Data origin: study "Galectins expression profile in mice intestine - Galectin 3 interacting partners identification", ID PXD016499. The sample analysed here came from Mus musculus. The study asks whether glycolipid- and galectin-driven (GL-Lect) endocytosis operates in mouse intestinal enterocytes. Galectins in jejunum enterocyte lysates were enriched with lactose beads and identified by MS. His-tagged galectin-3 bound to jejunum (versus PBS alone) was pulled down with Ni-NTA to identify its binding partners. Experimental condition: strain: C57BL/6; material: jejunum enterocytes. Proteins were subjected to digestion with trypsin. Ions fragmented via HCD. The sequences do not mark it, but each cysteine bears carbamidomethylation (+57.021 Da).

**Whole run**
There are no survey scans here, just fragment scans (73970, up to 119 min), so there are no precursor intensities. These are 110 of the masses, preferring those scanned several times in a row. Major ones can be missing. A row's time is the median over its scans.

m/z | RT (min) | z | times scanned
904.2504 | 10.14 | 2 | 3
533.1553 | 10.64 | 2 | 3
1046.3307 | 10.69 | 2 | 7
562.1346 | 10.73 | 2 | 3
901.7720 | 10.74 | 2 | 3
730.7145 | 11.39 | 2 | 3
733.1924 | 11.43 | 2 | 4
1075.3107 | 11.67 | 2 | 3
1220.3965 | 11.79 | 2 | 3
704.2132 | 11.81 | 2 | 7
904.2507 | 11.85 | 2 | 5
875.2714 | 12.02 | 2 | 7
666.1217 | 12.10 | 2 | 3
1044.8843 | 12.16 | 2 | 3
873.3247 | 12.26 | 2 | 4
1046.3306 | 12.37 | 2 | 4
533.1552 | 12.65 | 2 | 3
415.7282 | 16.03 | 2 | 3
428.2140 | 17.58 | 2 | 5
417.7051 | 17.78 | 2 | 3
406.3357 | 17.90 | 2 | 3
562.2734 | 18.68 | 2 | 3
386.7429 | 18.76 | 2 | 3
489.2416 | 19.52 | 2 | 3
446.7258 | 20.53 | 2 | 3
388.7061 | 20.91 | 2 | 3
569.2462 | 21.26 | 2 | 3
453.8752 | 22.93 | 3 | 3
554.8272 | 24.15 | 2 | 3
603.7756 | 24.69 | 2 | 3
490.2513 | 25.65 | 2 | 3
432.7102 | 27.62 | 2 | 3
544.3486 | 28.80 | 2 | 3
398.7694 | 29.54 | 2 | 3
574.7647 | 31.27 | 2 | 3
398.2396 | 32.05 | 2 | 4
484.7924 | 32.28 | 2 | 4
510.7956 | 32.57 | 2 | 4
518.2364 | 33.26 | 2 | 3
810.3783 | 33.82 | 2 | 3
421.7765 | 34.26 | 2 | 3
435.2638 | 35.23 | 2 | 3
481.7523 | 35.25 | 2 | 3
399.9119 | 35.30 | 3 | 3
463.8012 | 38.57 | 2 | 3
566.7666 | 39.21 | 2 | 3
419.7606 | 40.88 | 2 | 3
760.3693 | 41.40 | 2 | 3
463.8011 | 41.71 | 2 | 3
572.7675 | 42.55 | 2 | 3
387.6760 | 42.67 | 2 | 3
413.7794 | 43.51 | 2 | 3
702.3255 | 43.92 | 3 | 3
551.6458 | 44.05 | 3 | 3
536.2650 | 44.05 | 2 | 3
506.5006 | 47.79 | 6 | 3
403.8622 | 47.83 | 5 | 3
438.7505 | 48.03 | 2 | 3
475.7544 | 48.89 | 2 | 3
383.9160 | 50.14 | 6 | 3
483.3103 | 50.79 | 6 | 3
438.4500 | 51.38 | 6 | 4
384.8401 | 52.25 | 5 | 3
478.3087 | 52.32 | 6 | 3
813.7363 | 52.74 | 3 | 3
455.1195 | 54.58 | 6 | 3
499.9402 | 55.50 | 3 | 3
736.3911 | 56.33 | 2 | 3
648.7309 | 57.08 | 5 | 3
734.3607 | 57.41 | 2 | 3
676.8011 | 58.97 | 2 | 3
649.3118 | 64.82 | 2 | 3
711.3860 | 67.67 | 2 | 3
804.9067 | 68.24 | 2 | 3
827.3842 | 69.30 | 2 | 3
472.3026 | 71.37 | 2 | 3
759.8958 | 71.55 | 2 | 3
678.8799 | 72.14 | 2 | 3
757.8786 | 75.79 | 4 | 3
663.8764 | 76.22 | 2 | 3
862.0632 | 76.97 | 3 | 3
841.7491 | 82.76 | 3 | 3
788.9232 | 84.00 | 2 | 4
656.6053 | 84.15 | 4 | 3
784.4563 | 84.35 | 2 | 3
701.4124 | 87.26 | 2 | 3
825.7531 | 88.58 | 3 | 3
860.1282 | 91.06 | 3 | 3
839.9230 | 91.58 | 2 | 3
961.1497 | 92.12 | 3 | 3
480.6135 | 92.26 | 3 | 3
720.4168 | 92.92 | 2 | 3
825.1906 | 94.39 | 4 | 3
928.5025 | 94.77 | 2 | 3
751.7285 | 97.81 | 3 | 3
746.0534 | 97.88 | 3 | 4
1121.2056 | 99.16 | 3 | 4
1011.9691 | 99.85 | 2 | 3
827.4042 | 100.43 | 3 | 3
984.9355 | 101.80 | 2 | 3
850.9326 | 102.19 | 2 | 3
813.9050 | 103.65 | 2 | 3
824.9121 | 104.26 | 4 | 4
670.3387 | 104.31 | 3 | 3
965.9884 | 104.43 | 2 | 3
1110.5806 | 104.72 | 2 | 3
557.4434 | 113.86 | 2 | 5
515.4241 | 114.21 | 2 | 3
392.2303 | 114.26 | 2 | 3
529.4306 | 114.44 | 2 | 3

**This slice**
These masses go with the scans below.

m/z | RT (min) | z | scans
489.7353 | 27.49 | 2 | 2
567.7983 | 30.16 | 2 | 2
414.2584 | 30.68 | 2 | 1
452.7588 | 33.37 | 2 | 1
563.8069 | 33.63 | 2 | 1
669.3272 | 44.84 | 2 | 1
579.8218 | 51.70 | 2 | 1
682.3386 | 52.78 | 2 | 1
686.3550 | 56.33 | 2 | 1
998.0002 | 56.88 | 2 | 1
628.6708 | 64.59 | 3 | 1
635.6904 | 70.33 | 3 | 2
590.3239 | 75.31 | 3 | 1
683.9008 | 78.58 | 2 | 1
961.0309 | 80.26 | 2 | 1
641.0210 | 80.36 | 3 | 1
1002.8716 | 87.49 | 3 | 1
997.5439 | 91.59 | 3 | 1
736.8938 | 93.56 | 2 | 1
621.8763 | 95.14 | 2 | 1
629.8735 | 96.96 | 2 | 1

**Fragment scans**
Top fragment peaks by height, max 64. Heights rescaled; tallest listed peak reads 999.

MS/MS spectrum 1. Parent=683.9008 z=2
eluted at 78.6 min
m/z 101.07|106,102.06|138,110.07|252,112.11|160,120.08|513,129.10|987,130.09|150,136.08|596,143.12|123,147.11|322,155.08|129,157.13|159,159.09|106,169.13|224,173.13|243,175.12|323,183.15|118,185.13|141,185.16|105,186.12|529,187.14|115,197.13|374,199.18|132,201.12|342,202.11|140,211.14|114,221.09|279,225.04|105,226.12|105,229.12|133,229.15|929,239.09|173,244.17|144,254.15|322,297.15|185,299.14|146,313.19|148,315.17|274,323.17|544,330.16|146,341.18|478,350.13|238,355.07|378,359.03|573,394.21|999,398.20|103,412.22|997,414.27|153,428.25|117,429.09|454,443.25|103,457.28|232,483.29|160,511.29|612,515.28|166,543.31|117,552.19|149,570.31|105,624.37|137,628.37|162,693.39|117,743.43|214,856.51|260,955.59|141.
Fragment ions: y2 +PL (229.15); y4 +GK (414.27); y5 +E (543.31); y7 +SL (743.43); y8 +I (856.51); y9 +V (955.59); b2 +(+26)-LG (197.13); b3 +G (254.15); b4 +S (341.18); b5 +A (412.22); b6 +V (511.29); b7 +I (624.37); y2-H2O (211.14); b4-H2O (323.17); b5-H2O (394.21); b8-H2O (693.39); a1 (112.11); a2 (169.13); a4 (313.19); a6 (483.29); internal EGK-H2O (297.15); internal EGK (315.17); internal SLE (330.16); internal LEGK (428.25); internal ISLE (443.25); immonium E (102.06)
Interpretation: (+26)-LGGSAVISLEGKPL
Reliability: 0.90
Runners-up: n/a

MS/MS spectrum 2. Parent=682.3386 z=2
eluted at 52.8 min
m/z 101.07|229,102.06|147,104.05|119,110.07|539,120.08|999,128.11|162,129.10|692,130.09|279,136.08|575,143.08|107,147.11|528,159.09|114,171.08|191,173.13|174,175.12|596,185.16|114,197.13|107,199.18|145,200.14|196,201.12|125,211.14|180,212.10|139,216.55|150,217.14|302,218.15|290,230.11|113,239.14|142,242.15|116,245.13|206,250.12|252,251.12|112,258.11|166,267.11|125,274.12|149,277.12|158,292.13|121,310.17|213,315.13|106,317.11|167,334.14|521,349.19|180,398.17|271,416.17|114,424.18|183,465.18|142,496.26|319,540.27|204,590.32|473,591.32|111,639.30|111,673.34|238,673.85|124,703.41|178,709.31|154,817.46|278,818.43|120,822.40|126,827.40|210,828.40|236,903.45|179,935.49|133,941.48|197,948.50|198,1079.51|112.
Fragment ions: y1 +R (175.12); y6 (590.32); y7 +L (703.41); y8 +N (817.46); y9 +M (948.50); b2 +(+26)-SG (171.08); b3 +S (258.11); b4 +G (315.13); b5 +T (416.17); b5-H2O (398.17); a2 (143.08); a3 (230.11); parent-H2O^2 (673.34); immonium M (104.05)
Interpretation: (+26)-SGSGTMNLGGSLTR
Reliability: 0.80
Runners-up: n/a

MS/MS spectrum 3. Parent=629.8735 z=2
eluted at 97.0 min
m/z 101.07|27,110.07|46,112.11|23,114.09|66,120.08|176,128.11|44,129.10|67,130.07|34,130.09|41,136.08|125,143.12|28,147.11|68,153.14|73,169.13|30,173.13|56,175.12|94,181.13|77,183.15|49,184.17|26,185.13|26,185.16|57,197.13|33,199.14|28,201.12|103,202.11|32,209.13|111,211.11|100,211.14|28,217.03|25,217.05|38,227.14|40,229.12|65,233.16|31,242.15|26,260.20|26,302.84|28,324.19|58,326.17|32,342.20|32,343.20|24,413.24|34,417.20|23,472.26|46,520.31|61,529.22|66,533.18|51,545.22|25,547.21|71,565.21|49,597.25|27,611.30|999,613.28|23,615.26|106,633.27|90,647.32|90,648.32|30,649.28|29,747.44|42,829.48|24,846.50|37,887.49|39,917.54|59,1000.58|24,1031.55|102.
Fragment ions: y1 +K (147.11); y2 +I (260.20); y4 +PY (520.31); y6 +LN (747.44); y7 +V (846.50); y8 +A (917.54); b2 +(ac)-VS (229.12); b3 +L (342.20); b4 +A (413.24); y1-H2O (129.10); y1-NH3 (130.09); y7-NH3 (829.48); b2-H2O (211.11); b3-H2O (324.19); a1 (114.09); a2 (201.12); immonium Y (136.08)
Interpretation: (ac)-VSLAVLNPYIK
Reliability: 0.85
Runners-up: n/a

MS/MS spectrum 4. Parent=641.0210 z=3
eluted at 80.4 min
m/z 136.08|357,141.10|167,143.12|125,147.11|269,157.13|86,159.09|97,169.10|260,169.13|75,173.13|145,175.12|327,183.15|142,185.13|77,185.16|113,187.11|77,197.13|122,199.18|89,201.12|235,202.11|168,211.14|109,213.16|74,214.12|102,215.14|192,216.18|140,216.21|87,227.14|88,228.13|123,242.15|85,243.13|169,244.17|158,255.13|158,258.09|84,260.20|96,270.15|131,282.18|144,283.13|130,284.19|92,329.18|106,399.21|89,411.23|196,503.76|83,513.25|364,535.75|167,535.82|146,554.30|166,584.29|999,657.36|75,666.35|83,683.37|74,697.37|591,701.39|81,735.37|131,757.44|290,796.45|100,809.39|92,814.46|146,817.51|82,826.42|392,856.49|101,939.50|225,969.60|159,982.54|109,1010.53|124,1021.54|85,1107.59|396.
Fragment ions: y1 +R (175.12); y3 +AH(ox) (399.21); y4 +N (513.25); y5 +A (584.29); y6 +I (697.37); y7 +E (826.42); y8 +L (939.50); y9 +A (1010.53); y10 +P (1107.59); y10^2 (554.30); b2 +IS (201.12); b8 (814.46); y7-NH3 (809.39); b3-H2O (270.15); b8-H2O (796.45); a2 (173.13); internal PA-CO (141.10); internal AL-CO (157.13); internal PA (169.10); internal VP-CO (169.13); internal AL (185.13); internal IV-CO (185.16); internal SV (187.11); internal VP (197.13); internal IV (213.16); internal LE-CO (215.14); internal VQ (228.13); internal LE (243.13); internal PAL (282.18); internal QSI (329.18); internal PALE (411.23)
Interpretation: ISSVQSIVPALEIANAH(ox)R
Reliability: 0.70
Runners-up: n/a

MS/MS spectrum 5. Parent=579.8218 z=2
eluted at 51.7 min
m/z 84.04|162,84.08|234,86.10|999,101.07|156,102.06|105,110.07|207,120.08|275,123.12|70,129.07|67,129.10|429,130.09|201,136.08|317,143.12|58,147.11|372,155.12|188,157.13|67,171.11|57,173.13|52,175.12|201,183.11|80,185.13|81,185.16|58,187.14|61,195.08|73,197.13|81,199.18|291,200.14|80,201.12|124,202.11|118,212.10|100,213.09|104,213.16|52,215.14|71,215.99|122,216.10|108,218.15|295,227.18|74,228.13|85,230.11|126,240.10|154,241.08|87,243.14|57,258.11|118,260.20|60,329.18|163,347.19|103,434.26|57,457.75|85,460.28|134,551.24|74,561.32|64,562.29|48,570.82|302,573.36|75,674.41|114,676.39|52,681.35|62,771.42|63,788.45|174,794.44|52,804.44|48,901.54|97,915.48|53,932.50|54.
Fragment ions: y1 +K (147.11); y2 +A (218.15); y3 +E (347.19); y4 +L (460.28); y5 +L (573.36); y6 +T (674.41); y7 +N (788.45); y8 +I (901.54); b2 +QE (258.11); y1-H2O (129.10); y1-NH3 (130.09); y2-H2O (200.14); y2-NH3 (201.12); y3-H2O (329.18); y7-NH3 (771.42); b2-H2O (240.10); b2-NH3 (241.08); b6-H2O (681.35); b7-H2O (794.44); a1 (101.07); a2 (230.11); parent-H2O^2 (570.82); internal TL-CO (187.14); internal TL-H2O (197.13); internal LL-CO (199.18); internal TL (215.14); internal NT (216.10); internal LL (227.18); internal IN (228.13); internal EI (243.14); immonium E-H2O (84.04); immonium K-NH3 (84.08); immonium L/I (86.10); immonium E (102.06)
Interpretation: QEINTLLEAK
Reliability: 0.99
Runners-up: n/a

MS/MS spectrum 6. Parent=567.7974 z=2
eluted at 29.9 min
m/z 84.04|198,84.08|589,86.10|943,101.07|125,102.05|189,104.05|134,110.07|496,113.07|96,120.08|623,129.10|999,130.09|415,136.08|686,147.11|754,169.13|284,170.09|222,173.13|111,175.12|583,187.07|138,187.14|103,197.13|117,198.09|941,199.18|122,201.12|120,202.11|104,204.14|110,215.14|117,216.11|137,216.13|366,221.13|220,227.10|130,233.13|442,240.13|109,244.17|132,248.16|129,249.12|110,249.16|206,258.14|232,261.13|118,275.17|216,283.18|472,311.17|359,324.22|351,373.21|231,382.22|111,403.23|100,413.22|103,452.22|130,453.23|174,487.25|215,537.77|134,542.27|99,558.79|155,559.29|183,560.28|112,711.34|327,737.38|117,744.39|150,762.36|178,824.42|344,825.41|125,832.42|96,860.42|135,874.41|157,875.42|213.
Fragment ions: y1 +K (147.11); y3 +PE (373.21); y4 +N (487.25); y6 +SH (711.34); y7 +L (824.42); b2 +(+26)-NG (198.09); b3 +L (311.17); y1-H2O (129.10); y1-NH3 (130.09); y2-H2O (258.14); a1 (113.07); a2 (170.09); a3 (283.18); parent-H2O^2 (558.79); parent-NH3^2 (559.29); internal LSHN (452.22); immonium E-H2O (84.04); immonium K-NH3 (84.08); immonium L/I (86.10); immonium E (102.05); immonium H (110.07)
Interpretation: (+26)-NGLLSHNPEK
Reliability: 0.85
Runners-up: n/a

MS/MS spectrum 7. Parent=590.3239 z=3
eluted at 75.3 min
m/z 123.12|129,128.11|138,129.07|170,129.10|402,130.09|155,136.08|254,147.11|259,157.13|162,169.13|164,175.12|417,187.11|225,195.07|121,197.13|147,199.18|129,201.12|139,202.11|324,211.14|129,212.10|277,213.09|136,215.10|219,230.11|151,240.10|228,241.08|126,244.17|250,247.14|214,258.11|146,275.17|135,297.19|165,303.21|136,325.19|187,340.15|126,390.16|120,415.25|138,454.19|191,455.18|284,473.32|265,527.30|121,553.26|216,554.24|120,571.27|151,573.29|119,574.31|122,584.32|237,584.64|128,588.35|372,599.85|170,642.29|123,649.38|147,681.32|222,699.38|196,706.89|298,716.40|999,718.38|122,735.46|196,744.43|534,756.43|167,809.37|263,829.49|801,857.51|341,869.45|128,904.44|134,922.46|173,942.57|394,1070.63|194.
Fragment ions: y1 +R (175.12); y2 +K (303.21); y4 +AV (473.32); y5 +D (588.35); y6 +Q (716.40); y7 +I (829.49); y7^2 (415.25); y8 +L (942.57); y9 +Q (1070.63); y10^2 +Q (599.85); y11^2 +V (649.38); y12^2 +D (706.89); y13^2 +V (756.43); b2 +QE (258.11); b5 +VDV (571.27); y6-NH3 (699.38); y9-NH3^2 (527.30); b2-H2O (240.10); b2-NH3 (241.08); b3-NH3 (340.15); b4-H2O (454.19); b4-NH3 (455.18); b5-H2O (553.26); b5-NH3 (554.24); b6-H2O (681.32); b7-H2O (809.37); b8-H2O (922.46); a2 (230.11); parent-H2O^3 (584.32); parent-NH3^3 (584.64); internal VD-CO (187.11); internal VD (215.10)
Interpretation: QEVDVQQLIQDAVKR
Reliability: 0.99
Runners-up: n/a

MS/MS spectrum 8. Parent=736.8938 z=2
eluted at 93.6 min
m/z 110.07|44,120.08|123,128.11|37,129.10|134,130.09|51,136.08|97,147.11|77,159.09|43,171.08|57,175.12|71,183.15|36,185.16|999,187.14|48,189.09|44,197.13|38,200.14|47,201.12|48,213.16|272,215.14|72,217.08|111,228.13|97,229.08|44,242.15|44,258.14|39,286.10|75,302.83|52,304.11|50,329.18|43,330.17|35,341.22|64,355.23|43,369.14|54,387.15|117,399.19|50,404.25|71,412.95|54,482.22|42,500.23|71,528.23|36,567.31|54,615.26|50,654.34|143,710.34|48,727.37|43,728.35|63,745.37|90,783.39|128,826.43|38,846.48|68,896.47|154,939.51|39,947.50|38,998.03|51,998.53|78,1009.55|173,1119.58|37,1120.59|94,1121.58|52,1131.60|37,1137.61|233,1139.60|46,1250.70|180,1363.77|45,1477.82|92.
Fragment ions: none
Interpretation: not identified
Seems to contain ions of: VITDSTLNLIQLLESYKEK/3 at m/z 736.41, with y1 (147.11); b2 (213.16); y3 (404.25); y4 (567.31); y5 (654.34); y6 (783.39); y7 (896.47); y8 (1009.55); y9 (1137.61); y10 (1250.70); y12 (1477.82)

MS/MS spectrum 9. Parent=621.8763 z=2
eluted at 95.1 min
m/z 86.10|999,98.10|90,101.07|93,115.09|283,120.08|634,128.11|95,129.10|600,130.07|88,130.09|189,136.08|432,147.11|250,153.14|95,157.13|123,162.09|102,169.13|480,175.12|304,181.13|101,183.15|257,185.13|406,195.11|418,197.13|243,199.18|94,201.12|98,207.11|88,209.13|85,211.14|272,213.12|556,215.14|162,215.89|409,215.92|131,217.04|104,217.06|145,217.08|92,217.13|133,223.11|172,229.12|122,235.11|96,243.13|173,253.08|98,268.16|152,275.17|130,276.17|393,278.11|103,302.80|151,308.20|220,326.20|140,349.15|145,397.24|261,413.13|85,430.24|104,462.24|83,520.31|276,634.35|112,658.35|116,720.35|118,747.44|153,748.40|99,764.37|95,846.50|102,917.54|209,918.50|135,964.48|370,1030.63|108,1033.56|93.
Relative to scan 3, this peptide measures about 15.99 Da lighter. Shared peaks include scan 3's y1, y4, y6, y7 and y8. Shifted by that mass: that scan's b2 to 213.12, b3 to 326.20, b4 to 397.24.
Fragment ions: y1 +K (147.11); y4 +PYI (520.31); y5 +N (634.35); y6 +L (747.44); y7 +V (846.50); y8 +A (917.54); y9 +L (1030.63); b2 +(+26)-VS (213.12); b3 +L (326.20); b4 +A (397.24); y1-H2O (129.10); y1-NH3 (130.09); b2-H2O (195.11); b3-H2O (308.20); a1 (98.10); a2 (185.13); immonium L/I (86.10); immonium Y (136.08)
Interpretation: (+26)-VSLAVLNPYIK
Reliability: 0.85
Runners-up: n/a

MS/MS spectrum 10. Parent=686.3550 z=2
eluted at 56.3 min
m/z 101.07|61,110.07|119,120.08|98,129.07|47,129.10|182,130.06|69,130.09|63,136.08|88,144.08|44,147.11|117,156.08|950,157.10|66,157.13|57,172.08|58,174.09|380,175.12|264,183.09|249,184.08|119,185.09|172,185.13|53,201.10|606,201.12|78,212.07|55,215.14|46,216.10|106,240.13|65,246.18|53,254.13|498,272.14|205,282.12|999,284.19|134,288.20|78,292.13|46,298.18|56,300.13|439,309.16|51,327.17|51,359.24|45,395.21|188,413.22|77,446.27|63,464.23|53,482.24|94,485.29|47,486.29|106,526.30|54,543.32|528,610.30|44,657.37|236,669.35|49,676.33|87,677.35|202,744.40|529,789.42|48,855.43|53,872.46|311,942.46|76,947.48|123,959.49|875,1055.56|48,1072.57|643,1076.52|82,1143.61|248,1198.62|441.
Fragment ions: y1 +R (175.12); y2 +L (288.20); y3 +A (359.24); y4 +S (446.27); y5 +P (543.32); y6 +N (657.37); y7 +S (744.40); y8 +Q (872.46); y9 +S (959.49); y10 +L (1072.57); y11 +A (1143.61); b2 +(ac)-WA (300.13); b3 +L (413.22); y5-NH3 (526.30); y8-NH3 (855.43); y9-NH3 (942.46); b2-H2O (282.12); b3-H2O (395.21); b4-H2O (482.24); b5-H2O (610.30); a1 (201.10); a2 (272.14); parent-H2O^2 (677.35); internal PS-CO (157.10); internal AL-CO (157.13); internal PS (185.09); internal AL (185.13); internal LS (201.12); internal SQ (216.10); immonium Q (101.07)
Interpretation: (ac)-WALSQSNPSALR
Reliability: 0.80
Runners-up: n/a

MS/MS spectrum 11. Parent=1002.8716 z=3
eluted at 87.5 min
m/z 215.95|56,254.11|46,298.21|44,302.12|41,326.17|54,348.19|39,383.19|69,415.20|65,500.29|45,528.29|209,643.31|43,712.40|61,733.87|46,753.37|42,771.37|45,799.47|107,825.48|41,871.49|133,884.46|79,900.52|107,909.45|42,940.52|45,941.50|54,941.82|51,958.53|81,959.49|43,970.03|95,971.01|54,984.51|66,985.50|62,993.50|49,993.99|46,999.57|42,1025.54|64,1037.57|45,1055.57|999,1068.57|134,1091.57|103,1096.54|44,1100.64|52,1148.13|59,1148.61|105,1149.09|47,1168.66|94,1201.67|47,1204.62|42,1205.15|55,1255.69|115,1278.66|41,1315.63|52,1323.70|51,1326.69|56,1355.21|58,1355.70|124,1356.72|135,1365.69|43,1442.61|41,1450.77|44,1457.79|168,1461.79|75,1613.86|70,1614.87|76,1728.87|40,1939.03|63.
Fragment ions: y7 (871.49); y8 +S (958.53); y9 +P (1055.57); y9^2 (528.29); y10 +L (1168.66); y11 +S (1255.69); y12 +T (1356.72); y13 +T (1457.79); y15 +GV (1613.86); y16 +D (1728.87); y18 +PL (1939.03); y18^2 (970.03); y20^2 +DQ (1091.57); y24^2 (1326.69); y25^2 +G (1355.21); b3 +AIL (298.21); b7 (712.40); b8 +L (825.48); b9 +D (940.52); b10 +Q (1068.57); b14 (1450.77); y8-NH3 (941.50); y9-H2O (1037.57); y19-NH3^2 (1025.54); b11-NH3 (1148.61); internal GPM(ox) (302.12); internal PLD (326.17); internal PLDG (383.19); internal LGPM(ox) (415.20); y15 M+1 (1614.87)
Interpretation: AILGPM(ox)LLDQPLDGVTTSLPSPEQLKEK
Reliability: 0.99
Runners-up: n/a

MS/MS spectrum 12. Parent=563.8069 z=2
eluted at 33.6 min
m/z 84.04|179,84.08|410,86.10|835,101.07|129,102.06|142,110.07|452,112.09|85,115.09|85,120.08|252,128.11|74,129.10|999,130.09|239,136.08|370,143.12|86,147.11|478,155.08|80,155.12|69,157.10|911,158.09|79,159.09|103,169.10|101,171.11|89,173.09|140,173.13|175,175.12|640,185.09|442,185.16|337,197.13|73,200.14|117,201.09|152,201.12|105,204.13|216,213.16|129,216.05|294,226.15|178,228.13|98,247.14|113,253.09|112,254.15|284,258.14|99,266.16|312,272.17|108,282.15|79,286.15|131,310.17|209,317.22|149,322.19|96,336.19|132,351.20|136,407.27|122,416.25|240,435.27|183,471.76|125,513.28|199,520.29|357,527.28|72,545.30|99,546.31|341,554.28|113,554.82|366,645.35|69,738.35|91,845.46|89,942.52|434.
Fragment ions: y1 +K (147.11); y4 +PAT (416.25); y6 +QT (645.35); y8 +SL (845.46); y9 +P (942.52); y9^2 (471.76); y10^2 +P (520.29); b2 +SP (185.09); b3 +P (282.15); y1-H2O (129.10); y1-NH3 (130.09); a2 (157.10); a3 (254.15); internal PSLQT (527.28); immonium Q-NH3 (84.04); immonium K-NH3 (84.08); immonium L/I (86.10); immonium Q (101.07)
Interpretation: SPPSLQTPATK
Reliability: 0.98
Runners-up: n/a

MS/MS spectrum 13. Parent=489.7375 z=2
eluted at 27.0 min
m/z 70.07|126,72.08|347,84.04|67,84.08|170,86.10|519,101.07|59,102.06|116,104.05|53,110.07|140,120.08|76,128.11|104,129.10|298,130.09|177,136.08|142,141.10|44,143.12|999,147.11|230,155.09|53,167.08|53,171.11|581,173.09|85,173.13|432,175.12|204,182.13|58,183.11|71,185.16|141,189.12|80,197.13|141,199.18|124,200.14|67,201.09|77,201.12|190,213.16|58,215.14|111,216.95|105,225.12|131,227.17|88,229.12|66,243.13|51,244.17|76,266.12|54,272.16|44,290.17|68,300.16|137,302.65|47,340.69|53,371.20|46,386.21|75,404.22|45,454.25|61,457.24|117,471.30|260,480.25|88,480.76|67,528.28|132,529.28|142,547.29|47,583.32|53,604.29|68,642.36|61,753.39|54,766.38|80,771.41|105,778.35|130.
Fragment ions: y1 +R (175.12); y5 (604.29); y5^2 (302.65); y7 +SS (778.35); b2 +SI (201.12); b2-H2O (183.11); a2 (173.13); immonium P (70.07); immonium L/I (86.10); immonium M (104.05)
Interpretation: SISSPSMNR
Reliability: 0.85
Runners-up: n/a

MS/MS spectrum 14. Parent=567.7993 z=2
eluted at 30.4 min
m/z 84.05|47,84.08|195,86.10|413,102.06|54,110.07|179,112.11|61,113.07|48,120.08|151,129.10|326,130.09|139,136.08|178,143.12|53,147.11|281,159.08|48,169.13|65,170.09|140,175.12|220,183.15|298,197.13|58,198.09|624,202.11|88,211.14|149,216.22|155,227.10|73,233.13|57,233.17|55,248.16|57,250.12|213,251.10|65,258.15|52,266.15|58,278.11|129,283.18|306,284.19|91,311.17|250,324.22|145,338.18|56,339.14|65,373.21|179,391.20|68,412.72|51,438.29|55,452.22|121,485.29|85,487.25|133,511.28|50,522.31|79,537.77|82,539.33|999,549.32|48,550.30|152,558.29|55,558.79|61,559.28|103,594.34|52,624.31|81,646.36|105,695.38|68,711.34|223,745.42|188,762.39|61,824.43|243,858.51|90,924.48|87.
Same precursor as scan 6. Shared peaks include that scan's b2, b3, y1, y3, y4, y6 and y7.
Fragment ions: y1 +K (147.11); y3 +PE (373.21); y4 +N (487.25); y5 +H (624.31); y6 +S (711.34); y7 +L (824.43); y7^2 (412.72); b2 +(+26)-NG (198.09); b3 +L (311.17); b5 +LS (511.28); b7 +HN (762.39); y1-H2O (129.10); y1-NH3 (130.09); y2-H2O (258.15); a1 (113.07); a2 (170.09); a3 (283.18); parent-H2O^2 (558.79); parent-NH3^2 (559.28); internal LSH (338.18); internal SHN (339.14); internal LSHN (452.22); immonium E-H2O (84.05); immonium K-NH3 (84.08); immonium L/I (86.10); immonium E (102.06); immonium H (110.07)
Interpretation: (+26)-NGLLSHNPEK
Reliability: 0.85
Runners-up: n/a

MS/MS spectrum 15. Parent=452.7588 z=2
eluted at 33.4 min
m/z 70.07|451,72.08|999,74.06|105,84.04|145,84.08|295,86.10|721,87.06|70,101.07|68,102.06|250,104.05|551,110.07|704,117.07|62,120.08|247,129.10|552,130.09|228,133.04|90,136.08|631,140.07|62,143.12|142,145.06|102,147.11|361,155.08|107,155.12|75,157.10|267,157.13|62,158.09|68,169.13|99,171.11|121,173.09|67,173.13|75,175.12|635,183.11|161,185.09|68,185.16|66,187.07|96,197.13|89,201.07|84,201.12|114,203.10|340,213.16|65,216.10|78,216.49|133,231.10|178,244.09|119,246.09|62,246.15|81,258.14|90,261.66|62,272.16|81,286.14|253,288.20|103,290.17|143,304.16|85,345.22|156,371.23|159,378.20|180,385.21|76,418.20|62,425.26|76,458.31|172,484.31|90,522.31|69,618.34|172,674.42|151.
Fragment ions: y1 +R (175.12); y6 (674.42); b2 +TE (231.10); y1-NH3 (158.09); a1 (74.06); a2 (203.10); immonium V (72.08); immonium E-H2O (84.04); immonium L/I (86.10); immonium E (102.06)
Interpretation: TETSLVVR
Reliability: 0.85
Runners-up: n/a

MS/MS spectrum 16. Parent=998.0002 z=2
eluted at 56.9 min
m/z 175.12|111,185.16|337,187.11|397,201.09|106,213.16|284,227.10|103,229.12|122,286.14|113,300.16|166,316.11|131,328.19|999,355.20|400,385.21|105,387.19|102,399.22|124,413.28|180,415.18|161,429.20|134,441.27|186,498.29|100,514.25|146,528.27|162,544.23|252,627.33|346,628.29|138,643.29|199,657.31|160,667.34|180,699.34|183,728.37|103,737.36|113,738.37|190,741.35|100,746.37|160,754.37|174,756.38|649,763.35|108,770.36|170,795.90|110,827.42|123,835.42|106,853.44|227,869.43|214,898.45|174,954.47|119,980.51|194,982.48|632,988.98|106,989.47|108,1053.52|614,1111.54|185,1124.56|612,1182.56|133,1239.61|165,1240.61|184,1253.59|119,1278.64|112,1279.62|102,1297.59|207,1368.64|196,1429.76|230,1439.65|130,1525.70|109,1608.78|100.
Fragment ions: y2 +AP (187.11); y4 +EA (387.19); y13 (1239.61); y14 +E (1368.64); b2 +IV (213.16); b3 +D (328.19); b4 +L (441.27); b5 +G (498.29); b6 +E (627.33); b7 +E (756.38); b8 +P (853.44); b9 +E (982.48); b12 +KPA (1278.64); b17^2 (869.43); y8-H2O (699.34); y9-H2O (770.36); y12-H2O (1124.56); b7-H2O (738.37); b8-H2O (835.42); b15-H2O^2 (746.37); b16-H2O^2 (795.90); a2 (185.16); a4 (413.28); parent-H2O^2 (988.98); internal EA (201.09); internal EP (227.10); internal DL (229.12); internal DLG (286.14); internal LGE (300.16); internal GEE (316.11); internal PEK (355.20); internal VDLG (385.21); internal DLGE (415.18); internal LGEE (429.20); y13 M+1 (1240.61)
Interpretation: IVDLGEEPEKPAGSSVEAAP
Reliability: 0.99
Runners-up: n/a

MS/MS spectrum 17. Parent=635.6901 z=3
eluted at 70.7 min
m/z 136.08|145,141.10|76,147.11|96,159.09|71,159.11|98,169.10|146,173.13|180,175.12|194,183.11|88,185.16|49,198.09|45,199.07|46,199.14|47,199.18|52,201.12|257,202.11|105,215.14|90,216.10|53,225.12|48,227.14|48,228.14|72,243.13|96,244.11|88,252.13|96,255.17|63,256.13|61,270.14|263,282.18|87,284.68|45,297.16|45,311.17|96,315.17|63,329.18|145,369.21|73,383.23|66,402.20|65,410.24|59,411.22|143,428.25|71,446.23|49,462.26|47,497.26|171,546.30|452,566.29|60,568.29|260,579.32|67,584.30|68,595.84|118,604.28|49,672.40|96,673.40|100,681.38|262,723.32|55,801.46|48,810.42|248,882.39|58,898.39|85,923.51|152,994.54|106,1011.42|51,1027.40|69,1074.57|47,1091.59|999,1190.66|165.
Fragment ions: y1 +R (175.12); y4 +NAH (497.26); y5 +A (568.29); y6 +I (681.38); y7 +E (810.42); y8 +L (923.51); y8^2 (462.26); y9 +A (994.54); y10 +P (1091.59); y10^2 (546.30); y11 +V (1190.66); y11^2 (595.84); b2 +IS (201.12); y10-NH3 (1074.57); b2-H2O (183.11); b3-H2O (270.14); b4-H2O (369.21); b6-H2O (584.30); a2 (173.13); internal PA-CO (141.10); internal PA (169.10); internal QS-H2O (198.09); internal LE-CO (215.14); internal QS (216.10); internal LE-H2O (225.12); internal VQ (228.14); internal LE (243.13); internal PAL (282.18); internal SVQ-H2O (297.16); internal QSI-H2O (311.17); internal SVQ (315.17); internal QSI (329.18); internal SSVQ (402.20); internal PALE (411.22); internal VQSI (428.25)
Interpretation: ISSVQSIVPALEIANAHR
Reliability: 0.99
Runners-up: n/a

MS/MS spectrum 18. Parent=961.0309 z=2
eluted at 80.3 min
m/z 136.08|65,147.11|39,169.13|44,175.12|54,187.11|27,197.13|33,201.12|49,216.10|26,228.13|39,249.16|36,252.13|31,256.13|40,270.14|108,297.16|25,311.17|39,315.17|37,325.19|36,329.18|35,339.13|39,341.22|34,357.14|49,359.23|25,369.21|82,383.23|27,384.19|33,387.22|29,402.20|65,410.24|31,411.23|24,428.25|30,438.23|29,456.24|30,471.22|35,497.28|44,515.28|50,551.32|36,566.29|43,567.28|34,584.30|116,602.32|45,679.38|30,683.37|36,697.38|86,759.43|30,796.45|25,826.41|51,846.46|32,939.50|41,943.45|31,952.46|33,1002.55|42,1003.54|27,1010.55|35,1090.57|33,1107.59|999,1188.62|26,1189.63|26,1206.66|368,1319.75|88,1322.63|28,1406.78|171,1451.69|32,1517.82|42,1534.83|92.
Relative to scan 17, the neutral mass is about 16.00 Da heavier. The peaks in common include that scan's b2 and y1. Moved by the same mass: scan 17's y5 to 584.30, y6 to 697.38, y7 to 826.41, y8 to 939.50, y9 to 1010.55.
Fragment ions: y1 +R (175.12); y5 (584.30); y6 +I (697.38); y7 +E (826.41); y8 +L (939.50); y9 +A (1010.55); y10 +P (1107.59); y11 +V (1206.66); y12 +I (1319.75); y13 +S (1406.78); y14 +Q (1534.83); b2 +IS (201.12); b4 +SV (387.22); b5 +Q (515.28); b6 +S (602.32); y10-NH3 (1090.57); y11-NH3 (1189.63); y14-NH3 (1517.82); b3-H2O (270.14); b4-H2O (369.21); b5-H2O (497.28); b8-H2O (796.45); a4 (359.23); internal VP-CO (169.13); internal SV (187.11); internal VP (197.13); internal QS (216.10); internal VQ (228.13); internal SVQ-H2O (297.16); internal QSI-H2O (311.17); internal SVQ (315.17); internal QSI (329.18); internal SSVQ (402.20); internal PALE (411.23); internal VQSI (428.25)
Interpretation: ISSVQSIVPALEIANAH(ox)R
Reliability: 0.70
Runners-up: n/a

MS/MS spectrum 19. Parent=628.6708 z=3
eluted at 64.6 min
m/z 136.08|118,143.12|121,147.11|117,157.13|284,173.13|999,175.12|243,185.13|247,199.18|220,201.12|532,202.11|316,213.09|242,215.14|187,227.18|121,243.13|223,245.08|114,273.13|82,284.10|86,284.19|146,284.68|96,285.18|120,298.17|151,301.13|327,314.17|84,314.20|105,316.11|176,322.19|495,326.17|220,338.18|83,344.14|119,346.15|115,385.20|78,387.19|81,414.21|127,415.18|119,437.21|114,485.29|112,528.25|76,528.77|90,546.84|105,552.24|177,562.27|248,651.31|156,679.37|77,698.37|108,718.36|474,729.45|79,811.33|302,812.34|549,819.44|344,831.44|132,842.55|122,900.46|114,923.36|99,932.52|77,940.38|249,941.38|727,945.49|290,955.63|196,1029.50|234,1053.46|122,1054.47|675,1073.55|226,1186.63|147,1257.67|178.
Fragment ions: y1 +R (175.12); y2 +Y (338.18); y4 +SH (562.27); y6 +GV (718.36); y7 +L (831.44); y8 +N (945.49); y9 +Q (1073.55); y10 +L (1186.63); y11 +A (1257.67); b2 +IA (185.13); b3 +E (314.17); b7 (698.37); y9-NH3^2 (528.77); a2 (157.13); internal AED (316.11); internal EDV (344.14); immonium Y (136.08)
Interpretation: IAEDVVALQNLGVSHYR
Reliability: 0.99
Runners-up: n/a
Likely also present: SIIECVDDFR/2 at m/z 627.30, with b2 (201.12); b3 (314.20); y2 (322.19); y3 (437.21); y4 (552.24); y5 (651.31); y6 (811.33); y7 (940.38); y8 (1053.46)

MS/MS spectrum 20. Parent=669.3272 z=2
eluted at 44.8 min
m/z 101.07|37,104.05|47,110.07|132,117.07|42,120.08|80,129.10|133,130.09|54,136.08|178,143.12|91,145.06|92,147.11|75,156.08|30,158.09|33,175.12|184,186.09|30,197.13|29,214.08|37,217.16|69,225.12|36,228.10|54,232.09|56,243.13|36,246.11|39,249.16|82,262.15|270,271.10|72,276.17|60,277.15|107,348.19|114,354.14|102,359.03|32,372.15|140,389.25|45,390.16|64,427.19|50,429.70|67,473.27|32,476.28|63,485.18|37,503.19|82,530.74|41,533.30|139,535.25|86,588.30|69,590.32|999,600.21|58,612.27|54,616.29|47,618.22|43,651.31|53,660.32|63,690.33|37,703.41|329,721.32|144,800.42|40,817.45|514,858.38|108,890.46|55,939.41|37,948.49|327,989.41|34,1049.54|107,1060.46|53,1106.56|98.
Fragment ions: y1 +R (175.12); y2 +T (276.17); y3 +L (389.25); y4 +S (476.28); y5 +G (533.30); y6 +G (590.32); y7 +L (703.41); y8 +N (817.45); y9 +M (948.49); y10 +T (1049.54); y11 +G (1106.56); b2 +SG (145.06); b3 +S (232.09); b5 +GT (390.16); y1-NH3 (158.09); y8-NH3 (800.42); y12-H2O^2 (588.30); b3-H2O (214.08); b4-H2O (271.10); b5-H2O (372.15); b6-H2O (503.19); b7-NH3 (618.22); a2 (117.07); parent-H2O^2 (660.32); internal SGT-H2O (228.10); internal SGT (246.11); immonium M (104.05)
Interpretation: SGSGTMNLGGSLTR
Reliability: 0.99
Runners-up: n/a
Likely also present: IYAMHWGTDSR/2 at m/z 668.81, with y2 (262.15); b2 (277.15); b3 (348.19); y5 (535.25); b5 (616.29); y6 (721.32); y7 (858.38); y9 (1060.46)

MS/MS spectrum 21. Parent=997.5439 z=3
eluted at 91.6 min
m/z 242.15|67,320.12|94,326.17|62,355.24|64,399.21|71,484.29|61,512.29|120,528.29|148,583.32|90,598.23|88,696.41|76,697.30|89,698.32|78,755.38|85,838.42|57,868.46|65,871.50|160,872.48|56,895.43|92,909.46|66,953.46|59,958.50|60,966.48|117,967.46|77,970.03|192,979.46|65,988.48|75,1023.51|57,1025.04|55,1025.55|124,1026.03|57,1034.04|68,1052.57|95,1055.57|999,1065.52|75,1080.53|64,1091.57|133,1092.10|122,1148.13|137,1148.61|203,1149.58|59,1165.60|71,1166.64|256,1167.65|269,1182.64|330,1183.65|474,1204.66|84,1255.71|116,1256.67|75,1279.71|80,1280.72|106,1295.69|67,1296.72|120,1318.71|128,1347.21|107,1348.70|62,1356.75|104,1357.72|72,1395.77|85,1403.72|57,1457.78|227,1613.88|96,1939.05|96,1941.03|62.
Against scan 11, the neutral mass is about 15.98 Da lighter. Shared peaks include that scan's y9, y9^2, y11, y13, y15, y18, y18^2 and y20^2. Shifted by that mass, divided by the ion's charge: that scan's b7 to 696.41, y24^2 to 1318.71, y25^2 to 1347.21.
Fragment ions: y7 (871.50); y8 +S (958.50); y9 +P (1055.57); y9^2 (528.29); y11 +SL (1255.71); y12 +T (1356.75); y13 +T (1457.78); y15 +GV (1613.88); y18 +PLD (1939.05); y18^2 (970.03); y19^2 +Q (1034.04); y20^2 +D (1091.57); y21^2 +L (1148.13); y22^2 +L (1204.66); y24^2 +PM (1318.71); y25^2 +G (1347.21); y26^2 +L (1403.72); b4 (355.24); b6 +PM (583.32); b7 +L (696.41); b10 +LDQ (1052.57); y19-H2O^2 (1025.04); y19-NH3^2 (1025.55); internal QL (242.15); internal PLD (326.17); internal LGPM (399.21)
Interpretation: AILGPMLLDQPLDGVTTSLPSPEQLKEK
Reliability: 0.99
Runners-up: n/a

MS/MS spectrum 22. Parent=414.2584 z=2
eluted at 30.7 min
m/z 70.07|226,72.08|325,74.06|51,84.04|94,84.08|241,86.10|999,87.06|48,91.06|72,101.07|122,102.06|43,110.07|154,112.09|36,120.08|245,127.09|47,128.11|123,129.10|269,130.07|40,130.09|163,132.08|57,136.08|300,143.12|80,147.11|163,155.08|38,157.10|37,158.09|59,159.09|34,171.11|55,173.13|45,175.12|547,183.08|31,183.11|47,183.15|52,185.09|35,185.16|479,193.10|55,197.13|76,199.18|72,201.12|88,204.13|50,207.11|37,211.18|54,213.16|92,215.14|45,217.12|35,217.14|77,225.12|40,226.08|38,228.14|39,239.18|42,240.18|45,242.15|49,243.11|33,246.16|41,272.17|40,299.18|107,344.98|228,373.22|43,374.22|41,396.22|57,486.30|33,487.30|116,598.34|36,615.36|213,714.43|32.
Fragment ions: y1 +R (175.12); y2 +A (246.16); y3 +Q (374.22); y4 +L (487.30); y5 +Q (615.36); y6 +V (714.43); b2 +IV (213.16); y1-NH3 (158.09); y5-NH3 (598.34); a2 (185.16); internal VQ (228.14); internal QL (242.15); immonium V (72.08); immonium Q-NH3 (84.04); immonium L/I (86.10); immonium Q (101.07); immonium R-NH3 (112.09)
Interpretation: IVQLQAR
Reliability: 0.99
Runners-up: n/a

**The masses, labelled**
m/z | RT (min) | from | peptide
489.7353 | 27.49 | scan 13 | SISSPSMNR
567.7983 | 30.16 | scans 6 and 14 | (+26)-NGLLSHNPEK
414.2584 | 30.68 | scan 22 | IVQLQAR
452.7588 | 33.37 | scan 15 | TETSLVVR
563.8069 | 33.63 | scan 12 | SPPSLQTPATK
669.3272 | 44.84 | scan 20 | SGSGTMNLGGSLTR
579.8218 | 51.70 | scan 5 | QEINTLLEAK
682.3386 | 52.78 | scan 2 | (+26)-SGSGTMNLGGSLTR (uncertain)
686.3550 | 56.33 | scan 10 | (ac)-WALSQSNPSALR (uncertain)
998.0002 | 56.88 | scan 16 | IVDLGEEPEKPAGSSVEAAP
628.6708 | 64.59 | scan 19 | IAEDVVALQNLGVSHYR
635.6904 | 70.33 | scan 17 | ISSVQSIVPALEIANAHR
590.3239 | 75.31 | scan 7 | QEVDVQQLIQDAVKR
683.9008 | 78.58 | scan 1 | (+26)-LGGSAVISLEGKPL
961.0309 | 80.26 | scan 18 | ISSVQSIVPALEIANAH(ox)R (uncertain)
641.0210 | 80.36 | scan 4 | ISSVQSIVPALEIANAH(ox)R (uncertain)
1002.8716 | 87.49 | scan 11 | AILGPM(ox)LLDQPLDGVTTSLPSPEQLKEK
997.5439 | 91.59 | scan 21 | AILGPMLLDQPLDGVTTSLPSPEQLKEK
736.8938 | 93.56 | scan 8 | not assigned
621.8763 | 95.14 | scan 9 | (+26)-VSLAVLNPYIK
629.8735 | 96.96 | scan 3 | (ac)-VSLAVLNPYIK